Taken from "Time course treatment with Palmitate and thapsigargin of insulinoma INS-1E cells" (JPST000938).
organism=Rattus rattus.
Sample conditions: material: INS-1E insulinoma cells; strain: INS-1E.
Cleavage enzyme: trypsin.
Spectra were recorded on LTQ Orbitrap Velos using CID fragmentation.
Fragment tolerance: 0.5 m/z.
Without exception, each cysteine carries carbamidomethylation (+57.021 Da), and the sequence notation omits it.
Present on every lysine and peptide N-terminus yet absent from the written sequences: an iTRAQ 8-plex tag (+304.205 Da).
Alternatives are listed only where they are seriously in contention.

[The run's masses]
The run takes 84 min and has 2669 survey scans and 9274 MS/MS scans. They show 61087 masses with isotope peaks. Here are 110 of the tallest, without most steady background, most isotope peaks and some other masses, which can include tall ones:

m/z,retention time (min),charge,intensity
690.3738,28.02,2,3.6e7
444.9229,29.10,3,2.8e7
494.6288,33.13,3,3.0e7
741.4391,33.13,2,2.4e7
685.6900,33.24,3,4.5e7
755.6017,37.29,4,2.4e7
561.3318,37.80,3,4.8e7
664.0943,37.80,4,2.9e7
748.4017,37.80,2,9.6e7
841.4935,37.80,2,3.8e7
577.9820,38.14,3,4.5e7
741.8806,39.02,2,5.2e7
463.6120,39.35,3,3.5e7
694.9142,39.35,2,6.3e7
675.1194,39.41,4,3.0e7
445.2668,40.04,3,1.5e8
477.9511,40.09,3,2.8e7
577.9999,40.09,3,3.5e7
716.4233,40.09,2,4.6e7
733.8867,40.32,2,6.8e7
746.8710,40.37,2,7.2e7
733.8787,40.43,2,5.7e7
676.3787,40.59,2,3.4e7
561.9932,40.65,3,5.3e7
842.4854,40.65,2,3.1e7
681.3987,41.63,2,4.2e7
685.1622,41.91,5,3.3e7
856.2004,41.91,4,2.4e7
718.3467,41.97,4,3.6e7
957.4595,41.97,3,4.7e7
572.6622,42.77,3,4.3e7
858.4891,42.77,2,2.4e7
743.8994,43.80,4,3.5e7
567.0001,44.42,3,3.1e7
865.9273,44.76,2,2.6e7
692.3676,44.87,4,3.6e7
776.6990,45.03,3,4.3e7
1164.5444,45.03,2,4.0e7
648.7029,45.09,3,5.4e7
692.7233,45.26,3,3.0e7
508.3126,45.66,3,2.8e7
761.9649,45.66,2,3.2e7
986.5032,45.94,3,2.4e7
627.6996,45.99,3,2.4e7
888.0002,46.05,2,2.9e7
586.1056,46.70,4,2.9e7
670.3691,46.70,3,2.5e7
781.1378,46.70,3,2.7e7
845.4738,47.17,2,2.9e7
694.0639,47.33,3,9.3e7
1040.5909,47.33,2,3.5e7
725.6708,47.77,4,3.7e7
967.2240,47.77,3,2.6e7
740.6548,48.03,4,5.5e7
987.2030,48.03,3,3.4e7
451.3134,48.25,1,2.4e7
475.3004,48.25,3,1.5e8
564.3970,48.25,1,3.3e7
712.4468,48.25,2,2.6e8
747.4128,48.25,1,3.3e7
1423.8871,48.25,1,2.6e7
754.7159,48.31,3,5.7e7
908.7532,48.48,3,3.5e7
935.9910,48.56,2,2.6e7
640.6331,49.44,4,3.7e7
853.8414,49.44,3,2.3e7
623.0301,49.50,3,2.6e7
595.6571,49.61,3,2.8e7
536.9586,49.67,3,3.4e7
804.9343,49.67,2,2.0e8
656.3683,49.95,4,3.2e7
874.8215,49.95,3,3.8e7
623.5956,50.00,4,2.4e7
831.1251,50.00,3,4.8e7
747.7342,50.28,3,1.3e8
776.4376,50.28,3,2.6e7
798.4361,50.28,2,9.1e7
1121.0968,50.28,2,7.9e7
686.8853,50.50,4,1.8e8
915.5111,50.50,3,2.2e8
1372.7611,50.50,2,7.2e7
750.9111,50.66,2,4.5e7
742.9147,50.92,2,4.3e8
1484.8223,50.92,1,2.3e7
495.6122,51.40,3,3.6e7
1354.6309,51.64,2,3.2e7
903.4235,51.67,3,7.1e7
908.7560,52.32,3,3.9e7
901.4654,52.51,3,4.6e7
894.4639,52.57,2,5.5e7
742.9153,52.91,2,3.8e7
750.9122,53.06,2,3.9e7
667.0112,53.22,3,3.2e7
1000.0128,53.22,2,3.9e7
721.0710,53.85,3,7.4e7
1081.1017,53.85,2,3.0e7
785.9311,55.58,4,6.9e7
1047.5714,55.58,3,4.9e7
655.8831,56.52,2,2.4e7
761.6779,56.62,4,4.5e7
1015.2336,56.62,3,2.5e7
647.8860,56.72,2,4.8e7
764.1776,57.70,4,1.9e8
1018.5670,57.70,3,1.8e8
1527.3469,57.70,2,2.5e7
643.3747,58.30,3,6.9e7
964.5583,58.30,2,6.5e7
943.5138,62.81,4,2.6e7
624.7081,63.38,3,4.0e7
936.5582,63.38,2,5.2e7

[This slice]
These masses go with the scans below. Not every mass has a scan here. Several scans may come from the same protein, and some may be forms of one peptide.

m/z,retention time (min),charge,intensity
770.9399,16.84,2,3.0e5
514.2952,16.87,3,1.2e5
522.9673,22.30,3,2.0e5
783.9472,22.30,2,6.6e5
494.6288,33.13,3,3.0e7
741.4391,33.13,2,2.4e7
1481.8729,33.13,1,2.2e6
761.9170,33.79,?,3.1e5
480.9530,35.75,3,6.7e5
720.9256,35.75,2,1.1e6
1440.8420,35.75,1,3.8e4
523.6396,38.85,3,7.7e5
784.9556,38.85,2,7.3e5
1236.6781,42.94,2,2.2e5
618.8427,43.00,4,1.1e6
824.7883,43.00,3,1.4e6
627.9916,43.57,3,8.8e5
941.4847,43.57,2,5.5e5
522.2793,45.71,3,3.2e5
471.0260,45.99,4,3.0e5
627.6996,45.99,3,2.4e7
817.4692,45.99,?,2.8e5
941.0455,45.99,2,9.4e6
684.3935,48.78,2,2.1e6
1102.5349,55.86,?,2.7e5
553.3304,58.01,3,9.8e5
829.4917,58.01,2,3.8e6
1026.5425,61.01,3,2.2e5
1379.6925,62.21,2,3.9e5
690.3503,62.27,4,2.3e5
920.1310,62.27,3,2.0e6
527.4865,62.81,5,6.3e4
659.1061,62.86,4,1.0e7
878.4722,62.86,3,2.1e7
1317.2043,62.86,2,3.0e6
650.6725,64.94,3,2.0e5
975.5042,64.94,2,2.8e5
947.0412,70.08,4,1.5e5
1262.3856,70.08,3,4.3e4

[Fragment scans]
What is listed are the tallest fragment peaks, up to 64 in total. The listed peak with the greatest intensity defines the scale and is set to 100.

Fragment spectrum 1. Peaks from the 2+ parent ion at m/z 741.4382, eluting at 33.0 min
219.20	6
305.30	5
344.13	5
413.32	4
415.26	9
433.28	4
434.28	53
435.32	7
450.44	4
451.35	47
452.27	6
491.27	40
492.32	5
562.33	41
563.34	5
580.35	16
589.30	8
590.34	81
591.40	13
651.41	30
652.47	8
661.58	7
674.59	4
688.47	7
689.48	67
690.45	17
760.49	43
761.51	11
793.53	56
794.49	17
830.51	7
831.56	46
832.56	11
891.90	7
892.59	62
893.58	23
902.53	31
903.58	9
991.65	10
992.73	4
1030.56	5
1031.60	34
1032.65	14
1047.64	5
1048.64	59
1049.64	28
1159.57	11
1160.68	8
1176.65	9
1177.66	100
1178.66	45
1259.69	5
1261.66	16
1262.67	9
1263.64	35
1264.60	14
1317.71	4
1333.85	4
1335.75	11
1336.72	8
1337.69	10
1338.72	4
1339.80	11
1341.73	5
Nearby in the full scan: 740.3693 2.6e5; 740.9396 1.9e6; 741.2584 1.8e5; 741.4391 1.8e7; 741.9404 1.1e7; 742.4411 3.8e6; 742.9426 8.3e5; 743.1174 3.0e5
Likeliest peptide: EGVVAAAEK (prob. 0.99)
From: Beta-synuclein (Sncb, Q63754, Rattus norvegicus) (or a close relative)
Ions assigned: y1-H2O (433.28), b1 (434.28), b1 isotope (435.32), y1 (451.35), y1 isotope (452.27), b2 (491.27), b2 isotope (492.32), a3 (562.33), y2 (580.35), b3 (590.34), b3 isotope (591.40), y3 (651.41), y3 isotope (652.47), b4 (689.48), b4 isotope (690.45), b5 (760.49), b5 isotope (761.51), y5 (793.53), y5 isotope (794.49), b6 (831.56), b6 isotope (832.56), y6 (892.59), y6 isotope (893.58), b7 (902.53), b7 isotope (903.58), y7 (991.65), y7 isotope (992.73), y8-H2O (1030.56), b8 (1031.60), b8 isotope (1032.65), y8 (1048.64), y8 isotope (1049.64)

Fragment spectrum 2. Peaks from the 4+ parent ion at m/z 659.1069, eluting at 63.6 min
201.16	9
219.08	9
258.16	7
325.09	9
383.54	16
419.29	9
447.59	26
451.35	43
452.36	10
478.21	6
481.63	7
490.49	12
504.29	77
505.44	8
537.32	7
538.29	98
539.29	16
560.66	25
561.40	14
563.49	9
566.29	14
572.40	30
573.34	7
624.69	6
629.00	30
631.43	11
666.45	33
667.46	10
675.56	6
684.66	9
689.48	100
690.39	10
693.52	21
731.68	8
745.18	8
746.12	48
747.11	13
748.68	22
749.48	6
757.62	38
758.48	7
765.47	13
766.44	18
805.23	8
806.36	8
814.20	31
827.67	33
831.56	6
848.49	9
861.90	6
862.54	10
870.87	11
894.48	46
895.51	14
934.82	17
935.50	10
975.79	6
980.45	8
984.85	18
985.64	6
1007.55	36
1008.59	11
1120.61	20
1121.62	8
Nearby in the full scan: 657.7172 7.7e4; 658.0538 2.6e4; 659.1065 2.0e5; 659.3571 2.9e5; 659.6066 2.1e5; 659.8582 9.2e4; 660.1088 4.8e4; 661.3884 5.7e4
Likeliest peptide: NM[+15.9949]AEQIIQEIYSQVQSK (prob. 0.99)
From: Transketolase (Tkt, P50137, Rattus norvegicus)
Ions assigned: b1 (419.29), y1 (451.35), y1 isotope (452.36), b6++ (504.29), y2 or a2 (538.29), b2 (566.29), y7++ (572.40), y8++ (629.00), y3 (666.45), y3 isotope (667.46), b9++ (689.48), y9++ (693.52), b10++ (746.12), y10++ (757.62), y4 (765.47), b4 (766.44), y11++ (814.20), b11++ (827.67), b12++ or y12++ (870.87), b5 (894.48), b5 isotope (895.51), y13++ or b13++ (934.82), y6 (980.45), b14++ (984.85), b6 (1007.55), b6 isotope (1008.59), b7 (1120.61), b7 isotope (1121.62)

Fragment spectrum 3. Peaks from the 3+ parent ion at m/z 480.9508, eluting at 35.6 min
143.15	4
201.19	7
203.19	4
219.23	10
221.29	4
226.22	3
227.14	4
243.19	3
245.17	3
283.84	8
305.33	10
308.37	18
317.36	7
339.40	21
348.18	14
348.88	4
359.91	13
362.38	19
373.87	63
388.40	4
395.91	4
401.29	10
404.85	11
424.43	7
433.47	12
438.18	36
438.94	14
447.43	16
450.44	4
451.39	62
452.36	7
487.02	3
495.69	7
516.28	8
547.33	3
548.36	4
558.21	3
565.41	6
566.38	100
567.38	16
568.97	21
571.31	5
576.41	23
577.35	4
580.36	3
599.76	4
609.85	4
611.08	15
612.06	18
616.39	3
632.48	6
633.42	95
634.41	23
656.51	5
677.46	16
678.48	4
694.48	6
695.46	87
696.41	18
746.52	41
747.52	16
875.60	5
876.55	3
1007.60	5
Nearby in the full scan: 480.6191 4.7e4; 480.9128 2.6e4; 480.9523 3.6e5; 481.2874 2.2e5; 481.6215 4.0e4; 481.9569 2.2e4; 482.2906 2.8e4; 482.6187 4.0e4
Likeliest peptide: GITGIEDK (prob. 0.90)
From: Transketolase (Tkt, P50137, Rattus norvegicus)
Ions assigned: y1++ (226.22), y2++ (283.84), b4-H2O++ (308.37), b4++ (317.36), y3++ (348.18), b1 (362.38), b5++ (373.87), y4++ (404.85), y5++ (433.47), b6++ (438.18), a2 (447.43), y1 (451.39), y1 isotope (452.36), y2 (566.38), y2 isotope (567.38), b3 (576.41), b3 isotope (577.35), b4 (633.42), b4 isotope (634.41), y3-H2O (677.46), y3 (695.46), y3 isotope (696.41), b5 (746.52), b5 isotope (747.52), b6 (875.60), b6 isotope (876.55)

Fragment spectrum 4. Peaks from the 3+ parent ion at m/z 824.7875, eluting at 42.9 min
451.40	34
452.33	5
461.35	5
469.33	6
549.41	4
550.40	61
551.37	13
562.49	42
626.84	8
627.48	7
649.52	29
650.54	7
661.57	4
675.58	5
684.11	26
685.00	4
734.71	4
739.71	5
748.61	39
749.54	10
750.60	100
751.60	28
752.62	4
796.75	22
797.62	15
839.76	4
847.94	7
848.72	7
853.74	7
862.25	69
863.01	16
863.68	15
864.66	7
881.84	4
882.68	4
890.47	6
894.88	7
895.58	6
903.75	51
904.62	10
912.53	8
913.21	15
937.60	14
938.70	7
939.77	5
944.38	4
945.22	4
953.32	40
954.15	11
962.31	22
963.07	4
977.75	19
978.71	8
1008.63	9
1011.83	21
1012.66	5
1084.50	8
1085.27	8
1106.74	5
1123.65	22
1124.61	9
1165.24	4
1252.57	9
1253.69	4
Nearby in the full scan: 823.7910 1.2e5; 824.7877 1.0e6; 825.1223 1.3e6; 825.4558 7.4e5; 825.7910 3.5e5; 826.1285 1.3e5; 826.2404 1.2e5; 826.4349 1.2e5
Likeliest peptide: RVTFEADENENITVVK (prob. 0.99)
From: Coiled-coil-helix-coiled-coil-helix domain containing 3 (Chchd3, A0A8I6AD55, Rattus norvegicus)
Ions assigned: y1 (451.40), y1 isotope (452.33), b1 (461.35), b5++ (469.33), y2 (550.40), y2 isotope (551.37), b7++ (562.49), b8++ (626.84), y3 (649.52), y3 isotope (650.54), b3 (661.57), b9++ (684.11), b10++ (748.61), y4 (750.60), y4 isotope (751.60), b12++ (862.25), y5 (863.68), y5 isotope (864.66), b13-H2O++ (903.75), b13++ (912.53), b5 (937.60), b5 isotope (938.70), b14-H2O++ (953.32), b14++ (962.31), y6 (977.75), y6 isotope (978.71), b6 (1008.63), b15++ (1011.83), y7 (1106.74), b7 (1123.65), b7 isotope (1124.61), b8 (1252.57), b8 isotope (1253.69)

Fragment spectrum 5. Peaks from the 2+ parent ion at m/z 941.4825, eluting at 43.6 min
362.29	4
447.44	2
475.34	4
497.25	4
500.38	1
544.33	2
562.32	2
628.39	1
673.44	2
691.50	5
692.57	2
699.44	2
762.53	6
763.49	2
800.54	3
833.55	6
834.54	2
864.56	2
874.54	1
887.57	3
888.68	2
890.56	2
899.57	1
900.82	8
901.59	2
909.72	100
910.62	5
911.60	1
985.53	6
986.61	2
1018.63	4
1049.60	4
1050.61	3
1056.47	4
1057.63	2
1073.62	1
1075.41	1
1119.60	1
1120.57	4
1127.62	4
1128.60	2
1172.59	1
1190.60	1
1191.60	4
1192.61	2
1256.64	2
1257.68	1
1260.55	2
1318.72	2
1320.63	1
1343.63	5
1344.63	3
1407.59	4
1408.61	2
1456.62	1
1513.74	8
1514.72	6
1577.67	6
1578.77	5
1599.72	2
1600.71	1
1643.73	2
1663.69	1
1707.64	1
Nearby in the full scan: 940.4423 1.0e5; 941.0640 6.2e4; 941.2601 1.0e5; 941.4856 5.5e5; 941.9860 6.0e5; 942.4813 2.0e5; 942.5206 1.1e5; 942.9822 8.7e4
Likeliest peptide: GLSEAAGQTAQM[+15.9949]LER (prob. 0.99)
From: Kinesin family member 4A (Kif4a, E9PSJ3, Rattus norvegicus)
Ions assigned: b1 (362.29), a2 (447.44), b2 (475.34), b3 (562.32), b4 (691.50), b4 isotope (692.57), b5 (762.53), b6 (833.55), b6 isotope (834.54), y7 (864.56), b7 (890.56), b8 (1018.63), y9 (1049.60), y9 isotope (1050.61), b9 (1119.60), y10 (1120.57), y11 (1191.60), y11 isotope (1192.61), b11 (1318.72), y13 (1407.59), y13 isotope (1408.61)

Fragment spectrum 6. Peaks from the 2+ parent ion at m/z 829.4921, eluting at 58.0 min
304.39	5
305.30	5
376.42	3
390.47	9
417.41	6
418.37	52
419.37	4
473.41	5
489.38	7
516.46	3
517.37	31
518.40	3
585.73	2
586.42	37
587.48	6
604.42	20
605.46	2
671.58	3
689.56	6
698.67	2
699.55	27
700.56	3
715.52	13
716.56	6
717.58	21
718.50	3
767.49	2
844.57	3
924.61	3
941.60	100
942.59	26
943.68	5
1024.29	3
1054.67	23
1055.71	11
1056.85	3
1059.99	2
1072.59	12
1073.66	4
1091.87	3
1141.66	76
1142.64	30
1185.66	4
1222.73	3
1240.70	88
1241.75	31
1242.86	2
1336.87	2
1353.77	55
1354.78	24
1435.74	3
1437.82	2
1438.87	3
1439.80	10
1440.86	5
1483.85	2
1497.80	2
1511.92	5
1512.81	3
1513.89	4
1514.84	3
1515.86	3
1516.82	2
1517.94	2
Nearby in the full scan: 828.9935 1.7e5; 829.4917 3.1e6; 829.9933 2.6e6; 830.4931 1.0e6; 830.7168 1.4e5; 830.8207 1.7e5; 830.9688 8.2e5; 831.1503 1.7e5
Likeliest peptide: LVSLPEEIGQLR (prob. 0.99)
From: Leucine rich repeats and calponin homology domain containing 3 (Lrch3, D3ZWD1, Rattus norvegicus)
Ions assigned: a1 (390.47), b1 (418.37), b1 isotope (419.37), y4 (473.41), a2 (489.38), b2 (517.37), b2 isotope (518.40), y5 (586.42), y5 isotope (587.48), b3 (604.42), b3 isotope (605.46), a4 (689.56), b4-H2O (699.55), b4-H2O isotope (700.56), y6 (715.52), y6 isotope (716.56), b4 (717.58), b4 isotope (718.50), y7 (844.57), y8-NH3 (924.61), y8 (941.60), y8 isotope (942.59), b6 (943.68), y9 (1054.67), y9 isotope (1055.71), b7 (1072.59), b7 isotope (1073.66), y10 (1141.66), y10 isotope (1142.64), b8 (1185.66), y11-H2O (1222.73), y11 (1240.70), y11 isotope (1241.75), b10-NH3 (1353.77), b10-NH3 isotope (1354.78), b11 (1483.85)

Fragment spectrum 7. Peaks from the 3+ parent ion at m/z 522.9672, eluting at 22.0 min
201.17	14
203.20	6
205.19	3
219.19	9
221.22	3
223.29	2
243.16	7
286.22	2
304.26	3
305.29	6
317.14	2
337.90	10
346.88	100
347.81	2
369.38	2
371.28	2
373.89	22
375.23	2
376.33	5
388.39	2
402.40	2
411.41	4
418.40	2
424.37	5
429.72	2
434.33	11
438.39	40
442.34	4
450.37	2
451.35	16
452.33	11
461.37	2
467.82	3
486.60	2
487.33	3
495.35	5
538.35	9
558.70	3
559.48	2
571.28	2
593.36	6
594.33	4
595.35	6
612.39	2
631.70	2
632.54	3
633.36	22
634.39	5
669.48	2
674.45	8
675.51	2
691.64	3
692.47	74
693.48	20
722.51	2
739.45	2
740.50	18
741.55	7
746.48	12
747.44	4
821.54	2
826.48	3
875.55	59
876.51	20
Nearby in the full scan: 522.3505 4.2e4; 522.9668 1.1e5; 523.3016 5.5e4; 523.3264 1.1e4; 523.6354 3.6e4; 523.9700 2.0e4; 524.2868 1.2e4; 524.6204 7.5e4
Likeliest peptide: EAQLEPGSK (prob. 0.99)
From: THUMP domain containing 1 (AABR07005588.1, A0ABK0LET2, Rattus norvegicus)
Ions assigned: y4-H2O++ (337.90), y4++ (346.88), b4++ (373.89), y5++ (411.41), b1 (434.33), b5++ (438.39), y1 (451.35), y6++ (467.82), y2 (538.35), y3 (595.35), b3 (633.36), b3 isotope (634.39), y4-H2O (674.45), y4-H2O isotope (675.51), y4 (692.47), y4 isotope (693.48), b4 (746.48), b4 isotope (747.44), y5 (821.54), b5 (875.55), b5 isotope (876.51)

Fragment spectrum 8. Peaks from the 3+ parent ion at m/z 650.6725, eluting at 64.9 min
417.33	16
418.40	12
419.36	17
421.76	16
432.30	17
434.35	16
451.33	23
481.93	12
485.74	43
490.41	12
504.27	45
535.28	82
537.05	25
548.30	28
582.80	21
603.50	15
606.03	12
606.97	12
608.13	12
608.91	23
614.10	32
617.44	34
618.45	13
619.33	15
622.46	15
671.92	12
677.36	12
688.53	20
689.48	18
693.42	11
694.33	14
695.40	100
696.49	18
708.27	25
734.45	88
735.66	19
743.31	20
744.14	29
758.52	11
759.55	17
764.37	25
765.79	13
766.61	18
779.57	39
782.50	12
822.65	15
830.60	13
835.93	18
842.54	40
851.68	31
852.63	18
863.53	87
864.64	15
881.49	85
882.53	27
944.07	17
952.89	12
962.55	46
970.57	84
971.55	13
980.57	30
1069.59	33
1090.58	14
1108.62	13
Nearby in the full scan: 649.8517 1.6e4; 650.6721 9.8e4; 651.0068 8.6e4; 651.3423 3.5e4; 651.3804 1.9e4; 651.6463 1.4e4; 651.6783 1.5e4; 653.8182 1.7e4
Likeliest peptide: ENFFQVFSPVFER (prob. 0.99)
From: DnaJ homolog subfamily C member 2 (Dnajc2, Q7TQ20, Rattus norvegicus)
Ions assigned: b1 (434.35), y3 (451.33), b6++ (535.28), b2 (548.30), b7++ (608.91), b3-H2O (677.36), b3 (695.40), b3 isotope (696.49), y6 (734.45), b4 (842.54), y7 (881.49), y7 isotope (882.53), b5 (970.57), b5 isotope (971.55), y8 (980.57), b6 (1069.59), y9 (1108.62)

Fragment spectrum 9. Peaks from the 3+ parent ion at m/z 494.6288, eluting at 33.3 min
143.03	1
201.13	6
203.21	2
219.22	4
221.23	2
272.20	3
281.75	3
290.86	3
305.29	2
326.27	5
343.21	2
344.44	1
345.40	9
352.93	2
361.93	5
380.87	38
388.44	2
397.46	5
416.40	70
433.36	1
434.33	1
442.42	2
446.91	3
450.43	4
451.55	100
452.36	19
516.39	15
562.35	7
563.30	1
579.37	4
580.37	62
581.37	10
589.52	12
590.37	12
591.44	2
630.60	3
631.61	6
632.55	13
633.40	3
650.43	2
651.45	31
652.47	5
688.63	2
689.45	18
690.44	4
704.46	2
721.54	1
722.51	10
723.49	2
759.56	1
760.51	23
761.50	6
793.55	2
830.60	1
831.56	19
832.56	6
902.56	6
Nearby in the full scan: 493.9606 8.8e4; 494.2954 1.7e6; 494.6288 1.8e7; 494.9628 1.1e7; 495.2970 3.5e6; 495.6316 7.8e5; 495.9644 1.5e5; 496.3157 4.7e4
The same neutral mass as scan 1, at another charge and at about the same time. Recurring here: that scan's b3, b4, b5, b6, b7, y2, y3 and y5.
Likeliest peptide: EGVVAAAEK (prob. 0.99)
From: Beta-synuclein (Sncb, Q63754, Rattus norvegicus) (or a close relative)
Ions assigned: y2++ (290.86), y3++ (326.27), b4++ (345.40), y4++ (361.93), b5++ (380.87), y5++ (397.46), b6++ (416.40), y6++ (446.91), y1 or b7++ (451.55), y2 (580.37), y2 isotope (581.37), b3 (590.37), b3 isotope (591.44), y3 (651.45), y3 isotope (652.47), b4 (689.45), b4 isotope (690.44), y4 (722.51), y4 isotope (723.49), b5 (760.51), b5 isotope (761.50), y5 (793.55), b6 (831.56), b6 isotope (832.56), b7 (902.56)

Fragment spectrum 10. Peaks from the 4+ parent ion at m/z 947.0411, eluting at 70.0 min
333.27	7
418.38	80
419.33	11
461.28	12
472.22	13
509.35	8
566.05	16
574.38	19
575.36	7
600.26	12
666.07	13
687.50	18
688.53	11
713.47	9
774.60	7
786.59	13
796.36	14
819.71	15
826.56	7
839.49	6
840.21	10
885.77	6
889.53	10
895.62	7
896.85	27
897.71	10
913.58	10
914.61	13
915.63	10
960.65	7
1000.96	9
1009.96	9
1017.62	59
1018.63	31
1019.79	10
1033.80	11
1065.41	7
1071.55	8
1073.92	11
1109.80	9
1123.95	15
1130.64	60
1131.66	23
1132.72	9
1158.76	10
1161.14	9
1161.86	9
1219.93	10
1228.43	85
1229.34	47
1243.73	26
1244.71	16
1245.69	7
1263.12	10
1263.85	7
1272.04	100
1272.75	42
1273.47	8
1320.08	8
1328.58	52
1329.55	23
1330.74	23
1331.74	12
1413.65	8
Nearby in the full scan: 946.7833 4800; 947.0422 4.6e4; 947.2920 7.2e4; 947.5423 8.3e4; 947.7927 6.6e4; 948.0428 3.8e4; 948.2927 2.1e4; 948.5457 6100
Likeliest peptide: IPCVDAGLISPLVQLLNSKDQEVLLQTGR (prob. 0.99)
From: Rap1 GTPase-GDP dissociation stimulator 1 (Rap1gds1, A0A0G2K1D2, Rattus norvegicus)
Ions assigned: y3 (333.27), b1 (418.38), b1 isotope (419.33), y4 (461.28), b8++ (566.05), y5 (574.38), y5 isotope (575.36), y6 (687.50), b4 (774.60), y7 (786.59), y12++ (839.49), b5 (889.53), y13++ (896.85), y8 (915.63), b6 (960.65), y15++ (1009.96), b7 (1017.62), b7 isotope (1018.63), y16++ (1073.92), b8 (1130.64), b8 isotope (1131.66), y10 (1158.76), y19++ (1228.43), b9 (1243.73), b9 isotope (1244.71), y20++ (1272.04), y21++ (1328.58), y23++ (1413.65)

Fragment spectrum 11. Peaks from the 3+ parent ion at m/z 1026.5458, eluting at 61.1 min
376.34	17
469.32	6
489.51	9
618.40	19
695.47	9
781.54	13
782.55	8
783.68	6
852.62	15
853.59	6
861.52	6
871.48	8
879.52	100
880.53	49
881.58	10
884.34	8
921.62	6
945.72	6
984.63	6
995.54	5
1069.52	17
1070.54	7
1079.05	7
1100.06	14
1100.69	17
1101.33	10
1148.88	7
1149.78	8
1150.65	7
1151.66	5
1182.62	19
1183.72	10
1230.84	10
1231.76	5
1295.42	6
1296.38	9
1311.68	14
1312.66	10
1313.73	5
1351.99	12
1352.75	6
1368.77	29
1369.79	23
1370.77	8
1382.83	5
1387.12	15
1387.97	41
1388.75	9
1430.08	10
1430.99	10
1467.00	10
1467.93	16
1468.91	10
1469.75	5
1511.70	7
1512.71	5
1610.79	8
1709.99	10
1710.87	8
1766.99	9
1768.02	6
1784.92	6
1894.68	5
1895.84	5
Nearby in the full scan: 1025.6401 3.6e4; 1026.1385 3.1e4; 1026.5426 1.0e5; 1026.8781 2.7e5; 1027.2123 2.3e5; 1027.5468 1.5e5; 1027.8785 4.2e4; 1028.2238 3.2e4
Likeliest peptide: ALEYACGIEAEVVGKPSPEFFR (prob. 0.99)
From: Phospholysine phosphohistidine inorganic pyrophosphate phosphatase (Lhpp, Q5I0D5, Rattus norvegicus)
Ions assigned: b1 (376.34), y3 (469.32), b2 (489.51), b3 (618.40), y5 (695.47), b4 (781.54), b5 (852.62), b5 isotope (853.59), y7-H2O (861.52), y7 (879.52), y7 isotope (880.53), y13++ or b14++ (884.34), a6 (984.63), b7 (1069.52), b7 isotope (1070.54), b15++ (1100.06), b16++ (1148.88), b8 (1182.62), b8 isotope (1183.72), y19++ (1230.84), y20++ (1295.42), b19-H2O++ (1296.38), b9 (1311.68), b9 isotope (1312.66), y21++ (1351.99), y9 (1368.77), y9 isotope (1369.79), b10 (1382.83), y10 (1467.93), y10 isotope (1468.91), b11 (1511.70), b11 isotope (1512.71), b12 (1610.79), b13 (1709.99), b13 isotope (1710.87), y13 or b14 (1766.99)

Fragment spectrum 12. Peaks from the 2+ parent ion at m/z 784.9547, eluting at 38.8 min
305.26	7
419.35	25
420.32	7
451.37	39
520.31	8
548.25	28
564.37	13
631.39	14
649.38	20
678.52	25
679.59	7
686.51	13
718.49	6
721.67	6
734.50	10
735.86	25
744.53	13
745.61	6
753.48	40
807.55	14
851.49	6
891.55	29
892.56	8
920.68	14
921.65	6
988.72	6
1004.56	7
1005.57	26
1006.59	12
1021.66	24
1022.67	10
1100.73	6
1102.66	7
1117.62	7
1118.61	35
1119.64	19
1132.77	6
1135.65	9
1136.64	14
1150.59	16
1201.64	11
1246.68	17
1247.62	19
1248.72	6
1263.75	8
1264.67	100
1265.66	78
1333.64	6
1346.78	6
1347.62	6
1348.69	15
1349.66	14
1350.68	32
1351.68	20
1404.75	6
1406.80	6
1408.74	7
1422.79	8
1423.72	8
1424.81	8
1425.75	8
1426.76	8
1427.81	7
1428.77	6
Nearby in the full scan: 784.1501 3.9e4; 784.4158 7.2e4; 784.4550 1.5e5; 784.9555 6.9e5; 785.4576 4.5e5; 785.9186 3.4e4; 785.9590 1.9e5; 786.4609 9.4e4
Likeliest peptide: NETLENLK (prob. 0.99)
From: Phosphoinositide phospholipase C (Plcl2, F1M324, Rattus norvegicus)
Ions assigned: b1 (419.35), b1 isotope (420.32), y1 (451.37), a2 (520.31), b2 (548.25), y2 (564.37), b3-H2O (631.39), b3 (649.38), y3 (678.52), y3 isotope (679.59), a4 (734.50), b4-H2O (744.53), b4-H2O isotope (745.61), y4 (807.55), b5 (891.55), b5 isotope (892.56), y5 (920.68), y5 isotope (921.65), y6-NH3 (1004.56), b6 (1005.57), b6 isotope (1006.59), y6 (1021.66), y6 isotope (1022.67), b7-H2O (1100.73), b7 (1118.61), b7 isotope (1119.64), y7-H2O (1132.77), y7 (1150.59)

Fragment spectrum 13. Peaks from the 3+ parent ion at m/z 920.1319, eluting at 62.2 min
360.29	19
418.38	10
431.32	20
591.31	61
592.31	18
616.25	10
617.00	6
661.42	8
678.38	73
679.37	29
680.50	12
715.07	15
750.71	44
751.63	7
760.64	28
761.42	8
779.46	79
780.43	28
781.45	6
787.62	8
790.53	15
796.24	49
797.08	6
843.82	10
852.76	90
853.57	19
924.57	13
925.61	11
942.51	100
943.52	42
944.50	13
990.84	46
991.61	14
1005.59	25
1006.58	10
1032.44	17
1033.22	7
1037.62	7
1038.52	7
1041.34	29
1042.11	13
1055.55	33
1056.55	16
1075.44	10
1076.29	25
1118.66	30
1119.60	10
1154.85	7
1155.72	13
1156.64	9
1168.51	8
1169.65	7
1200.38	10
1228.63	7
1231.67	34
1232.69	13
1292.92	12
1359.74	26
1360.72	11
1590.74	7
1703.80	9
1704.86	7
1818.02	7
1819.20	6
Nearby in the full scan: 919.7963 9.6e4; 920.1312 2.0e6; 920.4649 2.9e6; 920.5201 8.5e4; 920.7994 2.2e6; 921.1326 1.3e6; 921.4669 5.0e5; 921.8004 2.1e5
Likeliest peptide: LNEESGALLQCALLYTSCAGQR (prob. 0.99)
From: SEC24 homolog C, COPII coat complex component (Sec24c, A0A0G2K626, Rattus norvegicus)
Ions assigned: y3 (360.29), b1 (418.38), y4 (431.32), y5 (591.31), y5 isotope (592.31), b3 (661.42), y6 (678.38), y6 isotope (679.37), b11++ (760.64), y7 (779.46), y7 isotope (780.43), b4 (790.53), b12++ (796.24), b13++ (852.76), y8-H2O (924.57), y8 (942.51), y8 isotope (943.52), b15++ (990.84), b7 (1005.59), b7 isotope (1006.58), y9-H2O (1037.62), y9-NH3 (1038.52), b16++ (1041.34), y9 (1055.55), y9 isotope (1056.55), b8 (1118.66), b8 isotope (1119.60), b18-H2O++ (1155.72), y10 (1168.51), y10 isotope (1169.65), b19++ (1200.38), b20++ (1228.63), b9 (1231.67), b9 isotope (1232.69), b21++ (1292.92), b10 (1359.74), b10 isotope (1360.72), b12 (1590.74)

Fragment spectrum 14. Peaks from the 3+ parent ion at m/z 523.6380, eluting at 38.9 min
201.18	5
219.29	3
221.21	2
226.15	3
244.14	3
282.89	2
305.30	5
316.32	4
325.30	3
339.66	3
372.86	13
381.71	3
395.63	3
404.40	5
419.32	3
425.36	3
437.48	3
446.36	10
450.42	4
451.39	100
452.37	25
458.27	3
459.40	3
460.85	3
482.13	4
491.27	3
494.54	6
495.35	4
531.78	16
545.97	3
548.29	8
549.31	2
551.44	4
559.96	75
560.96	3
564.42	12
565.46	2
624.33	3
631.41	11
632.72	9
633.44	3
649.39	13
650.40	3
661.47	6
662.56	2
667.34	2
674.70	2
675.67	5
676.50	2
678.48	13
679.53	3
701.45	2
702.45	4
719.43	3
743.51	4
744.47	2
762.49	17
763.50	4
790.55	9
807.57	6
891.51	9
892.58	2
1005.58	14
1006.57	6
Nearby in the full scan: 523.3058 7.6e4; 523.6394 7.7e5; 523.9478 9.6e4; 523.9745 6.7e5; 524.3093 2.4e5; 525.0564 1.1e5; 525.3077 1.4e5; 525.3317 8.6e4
Same neutral mass as scan 12, in a different charge state and at about the same time. The peaks in common include scan 12's b2, b3, b5, b6, y1, y2, y3 and y4.
Likeliest peptide: NETLENLK (prob. 0.99)
From: Phosphoinositide phospholipase C (Plcl2, F1M324, Rattus norvegicus)
Ions assigned: b4-H2O++ (372.86), b4++ (381.71), y4++ (404.40), b1 (419.32), b5++ (446.36), y1 (451.39), y1 isotope (452.37), y5++ (460.85), b2 (548.29), b2 isotope (549.31), b7++ (559.96), y2 (564.42), y2 isotope (565.46), b3-H2O (631.41), b3 (649.39), b3 isotope (650.40), y3-NH3 (661.47), y3-NH3 isotope (662.56), y3 (678.48), y3 isotope (679.53), b4 (762.49), b4 isotope (763.50), y4-NH3 (790.55), y4 (807.57), b5 (891.51), b5 isotope (892.58), b6 (1005.58), b6 isotope (1006.57)

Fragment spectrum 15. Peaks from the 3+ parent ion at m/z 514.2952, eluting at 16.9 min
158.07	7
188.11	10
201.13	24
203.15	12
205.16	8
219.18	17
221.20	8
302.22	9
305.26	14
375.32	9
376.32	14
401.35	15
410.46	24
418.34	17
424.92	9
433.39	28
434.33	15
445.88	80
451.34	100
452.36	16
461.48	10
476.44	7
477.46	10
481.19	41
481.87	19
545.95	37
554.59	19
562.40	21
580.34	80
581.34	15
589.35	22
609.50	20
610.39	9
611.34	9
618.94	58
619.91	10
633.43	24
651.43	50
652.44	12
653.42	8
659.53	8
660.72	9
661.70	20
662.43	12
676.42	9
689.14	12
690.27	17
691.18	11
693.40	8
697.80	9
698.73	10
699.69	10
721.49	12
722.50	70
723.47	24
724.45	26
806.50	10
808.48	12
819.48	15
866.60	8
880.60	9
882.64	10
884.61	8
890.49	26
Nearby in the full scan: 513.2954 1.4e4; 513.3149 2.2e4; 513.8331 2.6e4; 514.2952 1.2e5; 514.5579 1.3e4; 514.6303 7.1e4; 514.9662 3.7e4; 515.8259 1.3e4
Likeliest peptide: QGVTEAAEK (prob. 0.99)
From: Beta-synuclein (Sncb, Q63754, Rattus norvegicus) (or a close relative)
Ions assigned: b5-H2O++ (401.35), b5++ (410.46), b1 or y1-H2O (433.39), b6++ (445.88), y1 (451.34), y1 isotope (452.36), b7++ (481.19), b8++ (545.95), y2-H2O (562.40), y2 (580.34), y2 isotope (581.34), b3 (589.35), y3-H2O (633.43), y3 (651.43), y3 isotope (652.44), y4 (722.50), y4 isotope (723.47), b5 (819.48), b6 (890.49)

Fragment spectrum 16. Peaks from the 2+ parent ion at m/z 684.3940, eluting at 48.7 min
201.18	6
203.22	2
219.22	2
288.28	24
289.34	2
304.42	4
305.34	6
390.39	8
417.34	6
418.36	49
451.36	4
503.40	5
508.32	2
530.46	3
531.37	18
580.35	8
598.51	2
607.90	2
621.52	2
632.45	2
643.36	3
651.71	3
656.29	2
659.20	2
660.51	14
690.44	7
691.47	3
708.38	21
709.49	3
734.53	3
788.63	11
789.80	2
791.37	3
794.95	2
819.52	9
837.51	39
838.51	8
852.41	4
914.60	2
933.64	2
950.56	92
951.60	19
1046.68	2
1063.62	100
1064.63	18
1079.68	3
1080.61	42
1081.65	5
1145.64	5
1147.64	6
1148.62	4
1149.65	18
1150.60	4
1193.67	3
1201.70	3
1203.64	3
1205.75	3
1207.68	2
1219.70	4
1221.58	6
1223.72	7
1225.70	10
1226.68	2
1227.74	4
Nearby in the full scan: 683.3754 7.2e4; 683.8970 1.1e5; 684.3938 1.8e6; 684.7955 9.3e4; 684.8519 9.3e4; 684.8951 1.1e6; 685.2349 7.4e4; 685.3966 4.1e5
Likeliest peptide: LIEQYELR (prob. 0.99)
From: Taxilin alpha (Txlna, B2GV14, Rattus norvegicus)
Ions assigned: y2 (288.28), a1 (390.39), y3 (417.34), b1 (418.36), a2 (503.40), b2 (531.37), y4 (580.35), a3 (632.45), b3 (660.51), y5-H2O (690.44), y5 (708.38), y5 isotope (709.49), b4 (788.63), b4 isotope (789.80), y6-H2O (819.52), y6 (837.51), y6 isotope (838.51), b5-H2O (933.64), y7 (950.56), b6-NH3 (1063.62), b6-NH3 isotope (1064.63), b6 (1080.61), b6 isotope (1081.65), b7 (1193.67)

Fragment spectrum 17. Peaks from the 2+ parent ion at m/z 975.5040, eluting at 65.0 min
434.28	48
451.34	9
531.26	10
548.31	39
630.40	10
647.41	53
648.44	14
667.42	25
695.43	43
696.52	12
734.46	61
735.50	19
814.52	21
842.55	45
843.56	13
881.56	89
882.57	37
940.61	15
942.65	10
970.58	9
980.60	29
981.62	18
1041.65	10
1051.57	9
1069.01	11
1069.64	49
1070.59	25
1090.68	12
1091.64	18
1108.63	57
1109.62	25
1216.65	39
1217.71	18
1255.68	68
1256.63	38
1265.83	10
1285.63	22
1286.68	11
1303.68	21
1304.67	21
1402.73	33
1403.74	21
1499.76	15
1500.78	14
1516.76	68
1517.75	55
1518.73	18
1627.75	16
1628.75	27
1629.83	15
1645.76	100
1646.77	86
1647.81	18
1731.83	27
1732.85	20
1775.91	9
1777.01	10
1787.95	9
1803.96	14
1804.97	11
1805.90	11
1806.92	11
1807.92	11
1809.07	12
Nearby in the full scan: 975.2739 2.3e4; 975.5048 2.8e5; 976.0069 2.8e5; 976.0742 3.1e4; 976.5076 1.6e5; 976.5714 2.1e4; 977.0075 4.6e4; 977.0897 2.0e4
The same neutral mass as scan 8, at another charge and at about the same time. The peaks in common include that scan's b4, b5, b6, y3, y6, y7, y8 and y9.
Likeliest peptide: ENFFQVFSPVFER (prob. 0.99)
From: DnaJ homolog subfamily C member 2 (Dnajc2, Q7TQ20, Rattus norvegicus)
Ions assigned: b1 (434.28), y3 (451.34), b2-NH3 (531.26), b2 (548.31), y5-NH3 (630.40), y5 (647.41), y5 isotope (648.44), a3 (667.42), b3 (695.43), b3 isotope (696.52), y6 (734.46), y6 isotope (735.50), a4 (814.52), b4 (842.55), b4 isotope (843.56), y7 (881.56), y7 isotope (882.57), b5 (970.58), y8 (980.60), y8 isotope (981.62), a6 (1041.65), b6-H2O (1051.57), b6 (1069.64), b6 isotope (1070.59), y9-H2O (1090.68), y9-NH3 (1091.64), y9 (1108.63), y9 isotope (1109.62), b7 (1216.65), b7 isotope (1217.71), y10 (1255.68), y10 isotope (1256.63), b8-H2O (1285.63), b8 (1303.68), b8 isotope (1304.67), y11 (1402.73), y11 isotope (1403.74), b10 or y12-NH3 (1499.76), y12 (1516.76), y12 isotope (1517.75), b12 (1775.91), b12 isotope (1777.01)

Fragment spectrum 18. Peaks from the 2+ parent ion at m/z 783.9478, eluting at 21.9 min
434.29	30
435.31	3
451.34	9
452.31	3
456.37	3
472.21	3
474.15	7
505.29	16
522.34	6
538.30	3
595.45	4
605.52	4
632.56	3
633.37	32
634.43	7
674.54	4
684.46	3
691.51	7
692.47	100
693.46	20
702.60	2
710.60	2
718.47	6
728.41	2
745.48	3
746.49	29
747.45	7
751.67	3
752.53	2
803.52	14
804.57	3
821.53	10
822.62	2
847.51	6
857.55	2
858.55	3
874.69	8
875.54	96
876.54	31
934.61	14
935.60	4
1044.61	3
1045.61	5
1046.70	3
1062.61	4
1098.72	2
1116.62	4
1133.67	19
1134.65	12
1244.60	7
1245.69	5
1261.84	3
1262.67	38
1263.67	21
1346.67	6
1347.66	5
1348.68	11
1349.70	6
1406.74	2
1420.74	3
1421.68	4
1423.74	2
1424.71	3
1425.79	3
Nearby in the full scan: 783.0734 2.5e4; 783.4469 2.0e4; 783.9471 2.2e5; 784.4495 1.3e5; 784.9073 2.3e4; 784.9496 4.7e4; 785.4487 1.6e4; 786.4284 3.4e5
Same neutral mass as scan 7, at another charge and at about the same time. Recurring here: scan 7's b3, b4, b5, y1, y2, y3, y4 and y5.
Likeliest peptide: EAQLEPGSK (prob. 0.99)
From: THUMP domain containing 1 (AABR07005588.1, A0ABK0LET2, Rattus norvegicus)
Ions assigned: b1 (434.29), b1 isotope (435.31), y1 (451.34), y1 isotope (452.31), b2 (505.29), y2 (538.30), y3 (595.45), a3 (605.52), b3 (633.37), b3 isotope (634.43), y4-H2O (674.54), y4 (692.47), y4 isotope (693.46), a4 (718.47), b4-H2O (728.41), b4 (746.49), b4 isotope (747.45), y5-H2O (803.52), y5 (821.53), y5 isotope (822.62), a5 (847.51), b5-H2O (857.55), b5-NH3 (858.55), b5 (875.54), b5 isotope (876.54), y6 (934.61), y6 isotope (935.60), y7-H2O (1044.61), y7-NH3 (1045.61), y7-NH3 isotope (1046.70), y7 (1062.61), y8 (1133.67), y8 isotope (1134.65)

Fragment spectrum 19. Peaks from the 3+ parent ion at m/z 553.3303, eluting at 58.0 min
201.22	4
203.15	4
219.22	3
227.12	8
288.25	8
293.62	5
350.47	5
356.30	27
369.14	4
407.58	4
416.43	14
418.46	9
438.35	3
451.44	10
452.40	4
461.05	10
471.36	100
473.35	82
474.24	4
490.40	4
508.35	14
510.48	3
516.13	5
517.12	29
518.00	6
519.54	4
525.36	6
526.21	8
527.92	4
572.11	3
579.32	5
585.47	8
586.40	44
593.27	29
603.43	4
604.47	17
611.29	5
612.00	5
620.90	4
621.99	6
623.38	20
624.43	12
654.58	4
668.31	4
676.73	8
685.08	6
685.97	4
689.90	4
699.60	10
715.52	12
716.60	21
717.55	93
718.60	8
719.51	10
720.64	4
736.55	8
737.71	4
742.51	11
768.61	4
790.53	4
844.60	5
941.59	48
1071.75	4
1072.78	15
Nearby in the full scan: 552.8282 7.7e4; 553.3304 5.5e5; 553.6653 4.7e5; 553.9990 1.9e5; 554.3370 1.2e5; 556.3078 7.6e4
The same neutral mass as scan 6, at another charge and at about the same time. The peaks in common include that scan's b3, b4, b7, y4, y5, y6, y7 and y8.
Likeliest peptide: LVSLPEEIGQLR (prob. 0.99)
From: Leucine rich repeats and calponin homology domain containing 3 (Lrch3, D3ZWD1, Rattus norvegicus)
Ions assigned: y2 (288.25), y3 (416.43), b1 (418.46), y8++ (471.36), y4 (473.35), y4 isotope (474.24), y5 (586.40), b8++ (593.27), b3 (604.47), y11++ (620.90), b9++ (621.99), b4-H2O (699.60), y6 (715.52), b4 (717.55), b4 isotope (718.60), b11++ (742.51), y7 (844.60), y8 (941.59), b7 (1072.78)

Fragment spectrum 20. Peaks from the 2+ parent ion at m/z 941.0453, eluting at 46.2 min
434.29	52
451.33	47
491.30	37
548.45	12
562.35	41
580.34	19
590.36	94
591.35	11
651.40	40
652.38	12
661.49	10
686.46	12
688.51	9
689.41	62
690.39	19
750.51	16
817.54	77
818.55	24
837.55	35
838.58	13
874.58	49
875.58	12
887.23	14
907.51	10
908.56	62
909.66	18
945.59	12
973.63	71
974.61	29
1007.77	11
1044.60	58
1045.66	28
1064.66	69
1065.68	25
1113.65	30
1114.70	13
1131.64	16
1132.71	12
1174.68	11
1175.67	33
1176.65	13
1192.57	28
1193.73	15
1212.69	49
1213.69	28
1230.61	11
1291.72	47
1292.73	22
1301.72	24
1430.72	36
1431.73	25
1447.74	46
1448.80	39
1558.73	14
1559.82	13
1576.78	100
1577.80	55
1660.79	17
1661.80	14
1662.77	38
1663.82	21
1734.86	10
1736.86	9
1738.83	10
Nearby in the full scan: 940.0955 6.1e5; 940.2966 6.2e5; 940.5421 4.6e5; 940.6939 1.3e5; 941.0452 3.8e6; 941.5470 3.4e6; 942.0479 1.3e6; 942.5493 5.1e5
Likeliest peptide: EGVVQGVASVAEK (prob. 0.99)
From: Beta-synuclein (Sncb, Q63754, Rattus norvegicus)
Ions assigned: b1 (434.29), y1 (451.33), b2 (491.30), a3 (562.35), y2 (580.34), b3 (590.36), b3 isotope (591.35), y3 (651.40), y3 isotope (652.38), a4 (661.49), b4 (689.41), b4 isotope (690.39), y4 (750.51), b5 (817.54), b5 isotope (818.55), y5 (837.55), y5 isotope (838.58), b6 (874.58), b6 isotope (875.58), y6 (908.56), y6 isotope (909.66), a7 (945.59), b7 (973.63), b7 isotope (974.61), b8 (1044.60), b8 isotope (1045.66), y8 (1064.66), y8 isotope (1065.68), b9-H2O (1113.65), b9-H2O isotope (1114.70), b9 (1131.64), b9 isotope (1132.71), y9-H2O (1174.68), y9 (1192.57), y9 isotope (1193.73), b10-H2O (1212.69), b10 (1230.61), y10 (1291.72), y10 isotope (1292.73), b11 (1301.72), b12 (1430.72), b12 isotope (1431.73), y12 (1447.74), y12 isotope (1448.80)

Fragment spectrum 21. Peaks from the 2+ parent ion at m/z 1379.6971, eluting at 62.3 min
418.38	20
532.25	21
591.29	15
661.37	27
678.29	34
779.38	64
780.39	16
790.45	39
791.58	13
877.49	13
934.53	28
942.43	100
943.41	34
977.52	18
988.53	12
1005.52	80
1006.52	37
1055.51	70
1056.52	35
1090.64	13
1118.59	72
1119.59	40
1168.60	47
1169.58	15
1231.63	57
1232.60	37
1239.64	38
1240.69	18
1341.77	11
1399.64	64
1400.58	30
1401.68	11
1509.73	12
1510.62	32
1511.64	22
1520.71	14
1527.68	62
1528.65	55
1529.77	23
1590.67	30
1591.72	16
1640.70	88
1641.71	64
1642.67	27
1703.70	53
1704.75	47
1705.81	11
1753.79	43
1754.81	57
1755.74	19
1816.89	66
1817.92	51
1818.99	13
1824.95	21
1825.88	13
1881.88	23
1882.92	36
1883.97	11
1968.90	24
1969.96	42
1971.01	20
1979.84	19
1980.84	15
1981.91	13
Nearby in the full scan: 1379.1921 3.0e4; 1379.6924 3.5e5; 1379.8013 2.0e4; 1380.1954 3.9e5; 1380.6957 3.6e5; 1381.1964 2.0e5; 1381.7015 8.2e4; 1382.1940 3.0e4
Same neutral mass as scan 13, at another charge and at about the same time. Recurring here: scan 13's b9, b12, y5, y6, y7, y8, y9 and y10.
Likeliest peptide: LNEESGALLQCALLYTSCAGQR (prob. 0.99)
From: SEC24 homolog C, COPII coat complex component (Sec24c, A0A0G2K626, Rattus norvegicus)
Ions assigned: b1 (418.38), b2 (532.25), y5 (591.29), b3 (661.37), y6 (678.29), y7 (779.38), y7 isotope (780.39), b4 (790.45), b4 isotope (791.58), b5 (877.49), b6 (934.53), y8 (942.43), y8 isotope (943.41), a7 (977.52), b7-NH3 (988.53), b7 (1005.52), b7 isotope (1006.52), y9 (1055.51), y9 isotope (1056.52), a8 (1090.64), b8 (1118.59), b8 isotope (1119.59), y10 (1168.60), y10 isotope (1169.58), b9 (1231.63), b9 isotope (1232.60), y11 (1239.64), y11 isotope (1240.69), b10-H2O (1341.77), y12 (1399.64), y12 isotope (1400.58), y13-H2O (1509.73), y13 (1527.68), y13 isotope (1528.65), b12 (1590.67), b12 isotope (1591.72), y14 (1640.70), y14 isotope (1641.71), y15 (1753.79), y15 isotope (1754.81), b14 (1816.89), b14 isotope (1817.92), y16 (1824.95), y16 isotope (1825.88), y17 (1881.88), y18 (1968.90)

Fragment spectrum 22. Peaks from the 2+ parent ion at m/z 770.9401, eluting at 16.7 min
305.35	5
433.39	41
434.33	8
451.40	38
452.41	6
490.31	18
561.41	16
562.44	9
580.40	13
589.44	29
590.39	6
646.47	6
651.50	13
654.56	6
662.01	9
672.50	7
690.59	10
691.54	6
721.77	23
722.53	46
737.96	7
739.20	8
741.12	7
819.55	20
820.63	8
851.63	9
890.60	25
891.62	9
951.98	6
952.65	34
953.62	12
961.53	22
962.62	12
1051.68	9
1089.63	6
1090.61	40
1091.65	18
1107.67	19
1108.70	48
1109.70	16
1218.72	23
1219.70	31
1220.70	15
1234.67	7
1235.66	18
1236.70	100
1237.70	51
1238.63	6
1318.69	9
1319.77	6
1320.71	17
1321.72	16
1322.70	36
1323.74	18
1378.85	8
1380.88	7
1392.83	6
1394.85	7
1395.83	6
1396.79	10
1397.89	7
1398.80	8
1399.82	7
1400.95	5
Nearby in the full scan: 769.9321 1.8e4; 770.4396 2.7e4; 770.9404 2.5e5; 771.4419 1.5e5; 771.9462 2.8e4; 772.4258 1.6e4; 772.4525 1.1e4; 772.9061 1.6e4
Same neutral mass as scan 15, in a different charge state and at about the same time. Recurring here: that scan's b3, b5, b6, y1, y2, y3 and y4.
Likeliest peptide: QGVTEAAEK (prob. 0.99)
From: Beta-synuclein (Sncb, Q63754, Rattus norvegicus) (or a close relative)
Ions assigned: b1 (433.39), y1 (451.40), y1 isotope (452.41), b2 (490.31), a3 (561.41), y2 (580.40), b3 (589.44), b3 isotope (590.39), y3 (651.50), b4-H2O (672.50), b4 (690.59), y4 (722.53), b5 (819.55), b5 isotope (820.63), y5 (851.63), b6 (890.60), b6 isotope (891.62), y6 (952.65), y6 isotope (953.62), b7 (961.53), b7 isotope (962.62), y7 (1051.68), b8 (1090.61), y8 (1108.70), y8 isotope (1109.70)

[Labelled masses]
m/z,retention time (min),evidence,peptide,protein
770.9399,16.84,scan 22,QGVTEAAEK,Sncb (or a close relative)
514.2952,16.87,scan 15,QGVTEAAEK,Sncb (or a close relative)
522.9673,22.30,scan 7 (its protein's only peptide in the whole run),EAQLEPGSK,THUMP domain containing 1 (A0ABK0LET2) (rests on one peptide)
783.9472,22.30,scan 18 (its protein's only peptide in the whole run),EAQLEPGSK,THUMP domain containing 1 (A0ABK0LET2) (rests on one peptide)
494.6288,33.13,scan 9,EGVVAAAEK,Sncb (or a close relative)
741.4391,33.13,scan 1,EGVVAAAEK,Sncb (or a close relative)
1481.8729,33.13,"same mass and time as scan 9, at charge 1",EGVVAAAEK,Sncb (or a close relative)
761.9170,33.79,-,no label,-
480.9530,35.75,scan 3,GITGIEDK,Tkt
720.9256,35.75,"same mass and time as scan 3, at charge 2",GITGIEDK,Tkt
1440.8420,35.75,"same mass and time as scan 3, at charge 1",GITGIEDK,Tkt
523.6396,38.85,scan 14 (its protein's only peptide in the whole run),NETLENLK,Plcl2 (rests on one peptide)
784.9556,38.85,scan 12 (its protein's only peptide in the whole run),NETLENLK,Plcl2 (rests on one peptide)
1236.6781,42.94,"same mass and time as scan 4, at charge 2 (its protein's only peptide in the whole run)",RVTFEADENENITVVK,Chchd3 (rests on one peptide)
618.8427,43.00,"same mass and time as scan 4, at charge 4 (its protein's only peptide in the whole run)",RVTFEADENENITVVK,Chchd3 (rests on one peptide)
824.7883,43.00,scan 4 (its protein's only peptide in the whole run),RVTFEADENENITVVK,Chchd3 (rests on one peptide)
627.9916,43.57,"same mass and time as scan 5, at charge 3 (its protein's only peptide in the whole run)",GLSEAAGQTAQM[+15.9949]LER,Kif4a (rests on one peptide)
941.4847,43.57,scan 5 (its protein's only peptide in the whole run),GLSEAAGQTAQM[+15.9949]LER,Kif4a (rests on one peptide)
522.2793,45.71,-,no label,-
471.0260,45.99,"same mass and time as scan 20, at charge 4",EGVVQGVASVAEK,Sncb
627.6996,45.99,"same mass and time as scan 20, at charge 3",EGVVQGVASVAEK,Sncb
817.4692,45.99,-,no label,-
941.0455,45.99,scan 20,EGVVQGVASVAEK,Sncb
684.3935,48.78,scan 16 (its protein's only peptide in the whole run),LIEQYELR,Txlna (rests on one peptide)
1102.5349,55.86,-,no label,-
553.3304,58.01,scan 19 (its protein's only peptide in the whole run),LVSLPEEIGQLR,Lrch3 (rests on one peptide)
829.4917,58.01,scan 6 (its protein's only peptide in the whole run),LVSLPEEIGQLR,Lrch3 (rests on one peptide)
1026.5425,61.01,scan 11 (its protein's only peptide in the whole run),ALEYACGIEAEVVGKPSPEFFR,Lhpp (rests on one peptide)
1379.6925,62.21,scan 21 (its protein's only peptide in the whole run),LNEESGALLQCALLYTSCAGQR,Sec24c (rests on one peptide)
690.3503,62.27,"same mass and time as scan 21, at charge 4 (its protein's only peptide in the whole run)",LNEESGALLQCALLYTSCAGQR,Sec24c (rests on one peptide)
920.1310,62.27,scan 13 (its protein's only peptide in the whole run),LNEESGALLQCALLYTSCAGQR,Sec24c (rests on one peptide)
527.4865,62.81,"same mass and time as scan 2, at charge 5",NM[+15.9949]AEQIIQEIYSQVQSK,Tkt
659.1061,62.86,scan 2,NM[+15.9949]AEQIIQEIYSQVQSK,Tkt
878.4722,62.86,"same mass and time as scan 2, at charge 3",NM[+15.9949]AEQIIQEIYSQVQSK,Tkt
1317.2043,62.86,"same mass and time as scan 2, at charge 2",NM[+15.9949]AEQIIQEIYSQVQSK,Tkt
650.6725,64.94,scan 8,ENFFQVFSPVFER,Dnajc2
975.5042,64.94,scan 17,ENFFQVFSPVFER,Dnajc2
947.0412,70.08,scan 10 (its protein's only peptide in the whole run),IPCVDAGLISPLVQLLNSKDQEVLLQTGR,Rap1gds1 (rests on one peptide)
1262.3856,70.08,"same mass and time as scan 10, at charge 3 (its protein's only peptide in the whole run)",IPCVDAGLISPLVQLLNSKDQEVLLQTGR,Rap1gds1 (rests on one peptide)

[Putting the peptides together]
- Scans 1, 9, 15, 20 and 22: 3 peptides of Beta-synuclein (Sncb, Q63754, Rattus norvegicus). These scans cover residues 13-21, 24-32 and 46-58 of its 137 residues. 2 of the peptides could also come from a close relative.
- Scans 2 and 3: 2 peptides of Transketolase (Tkt, P50137, Rattus norvegicus). These scans cover residues 247-254 and 265-281 of its 623 residues.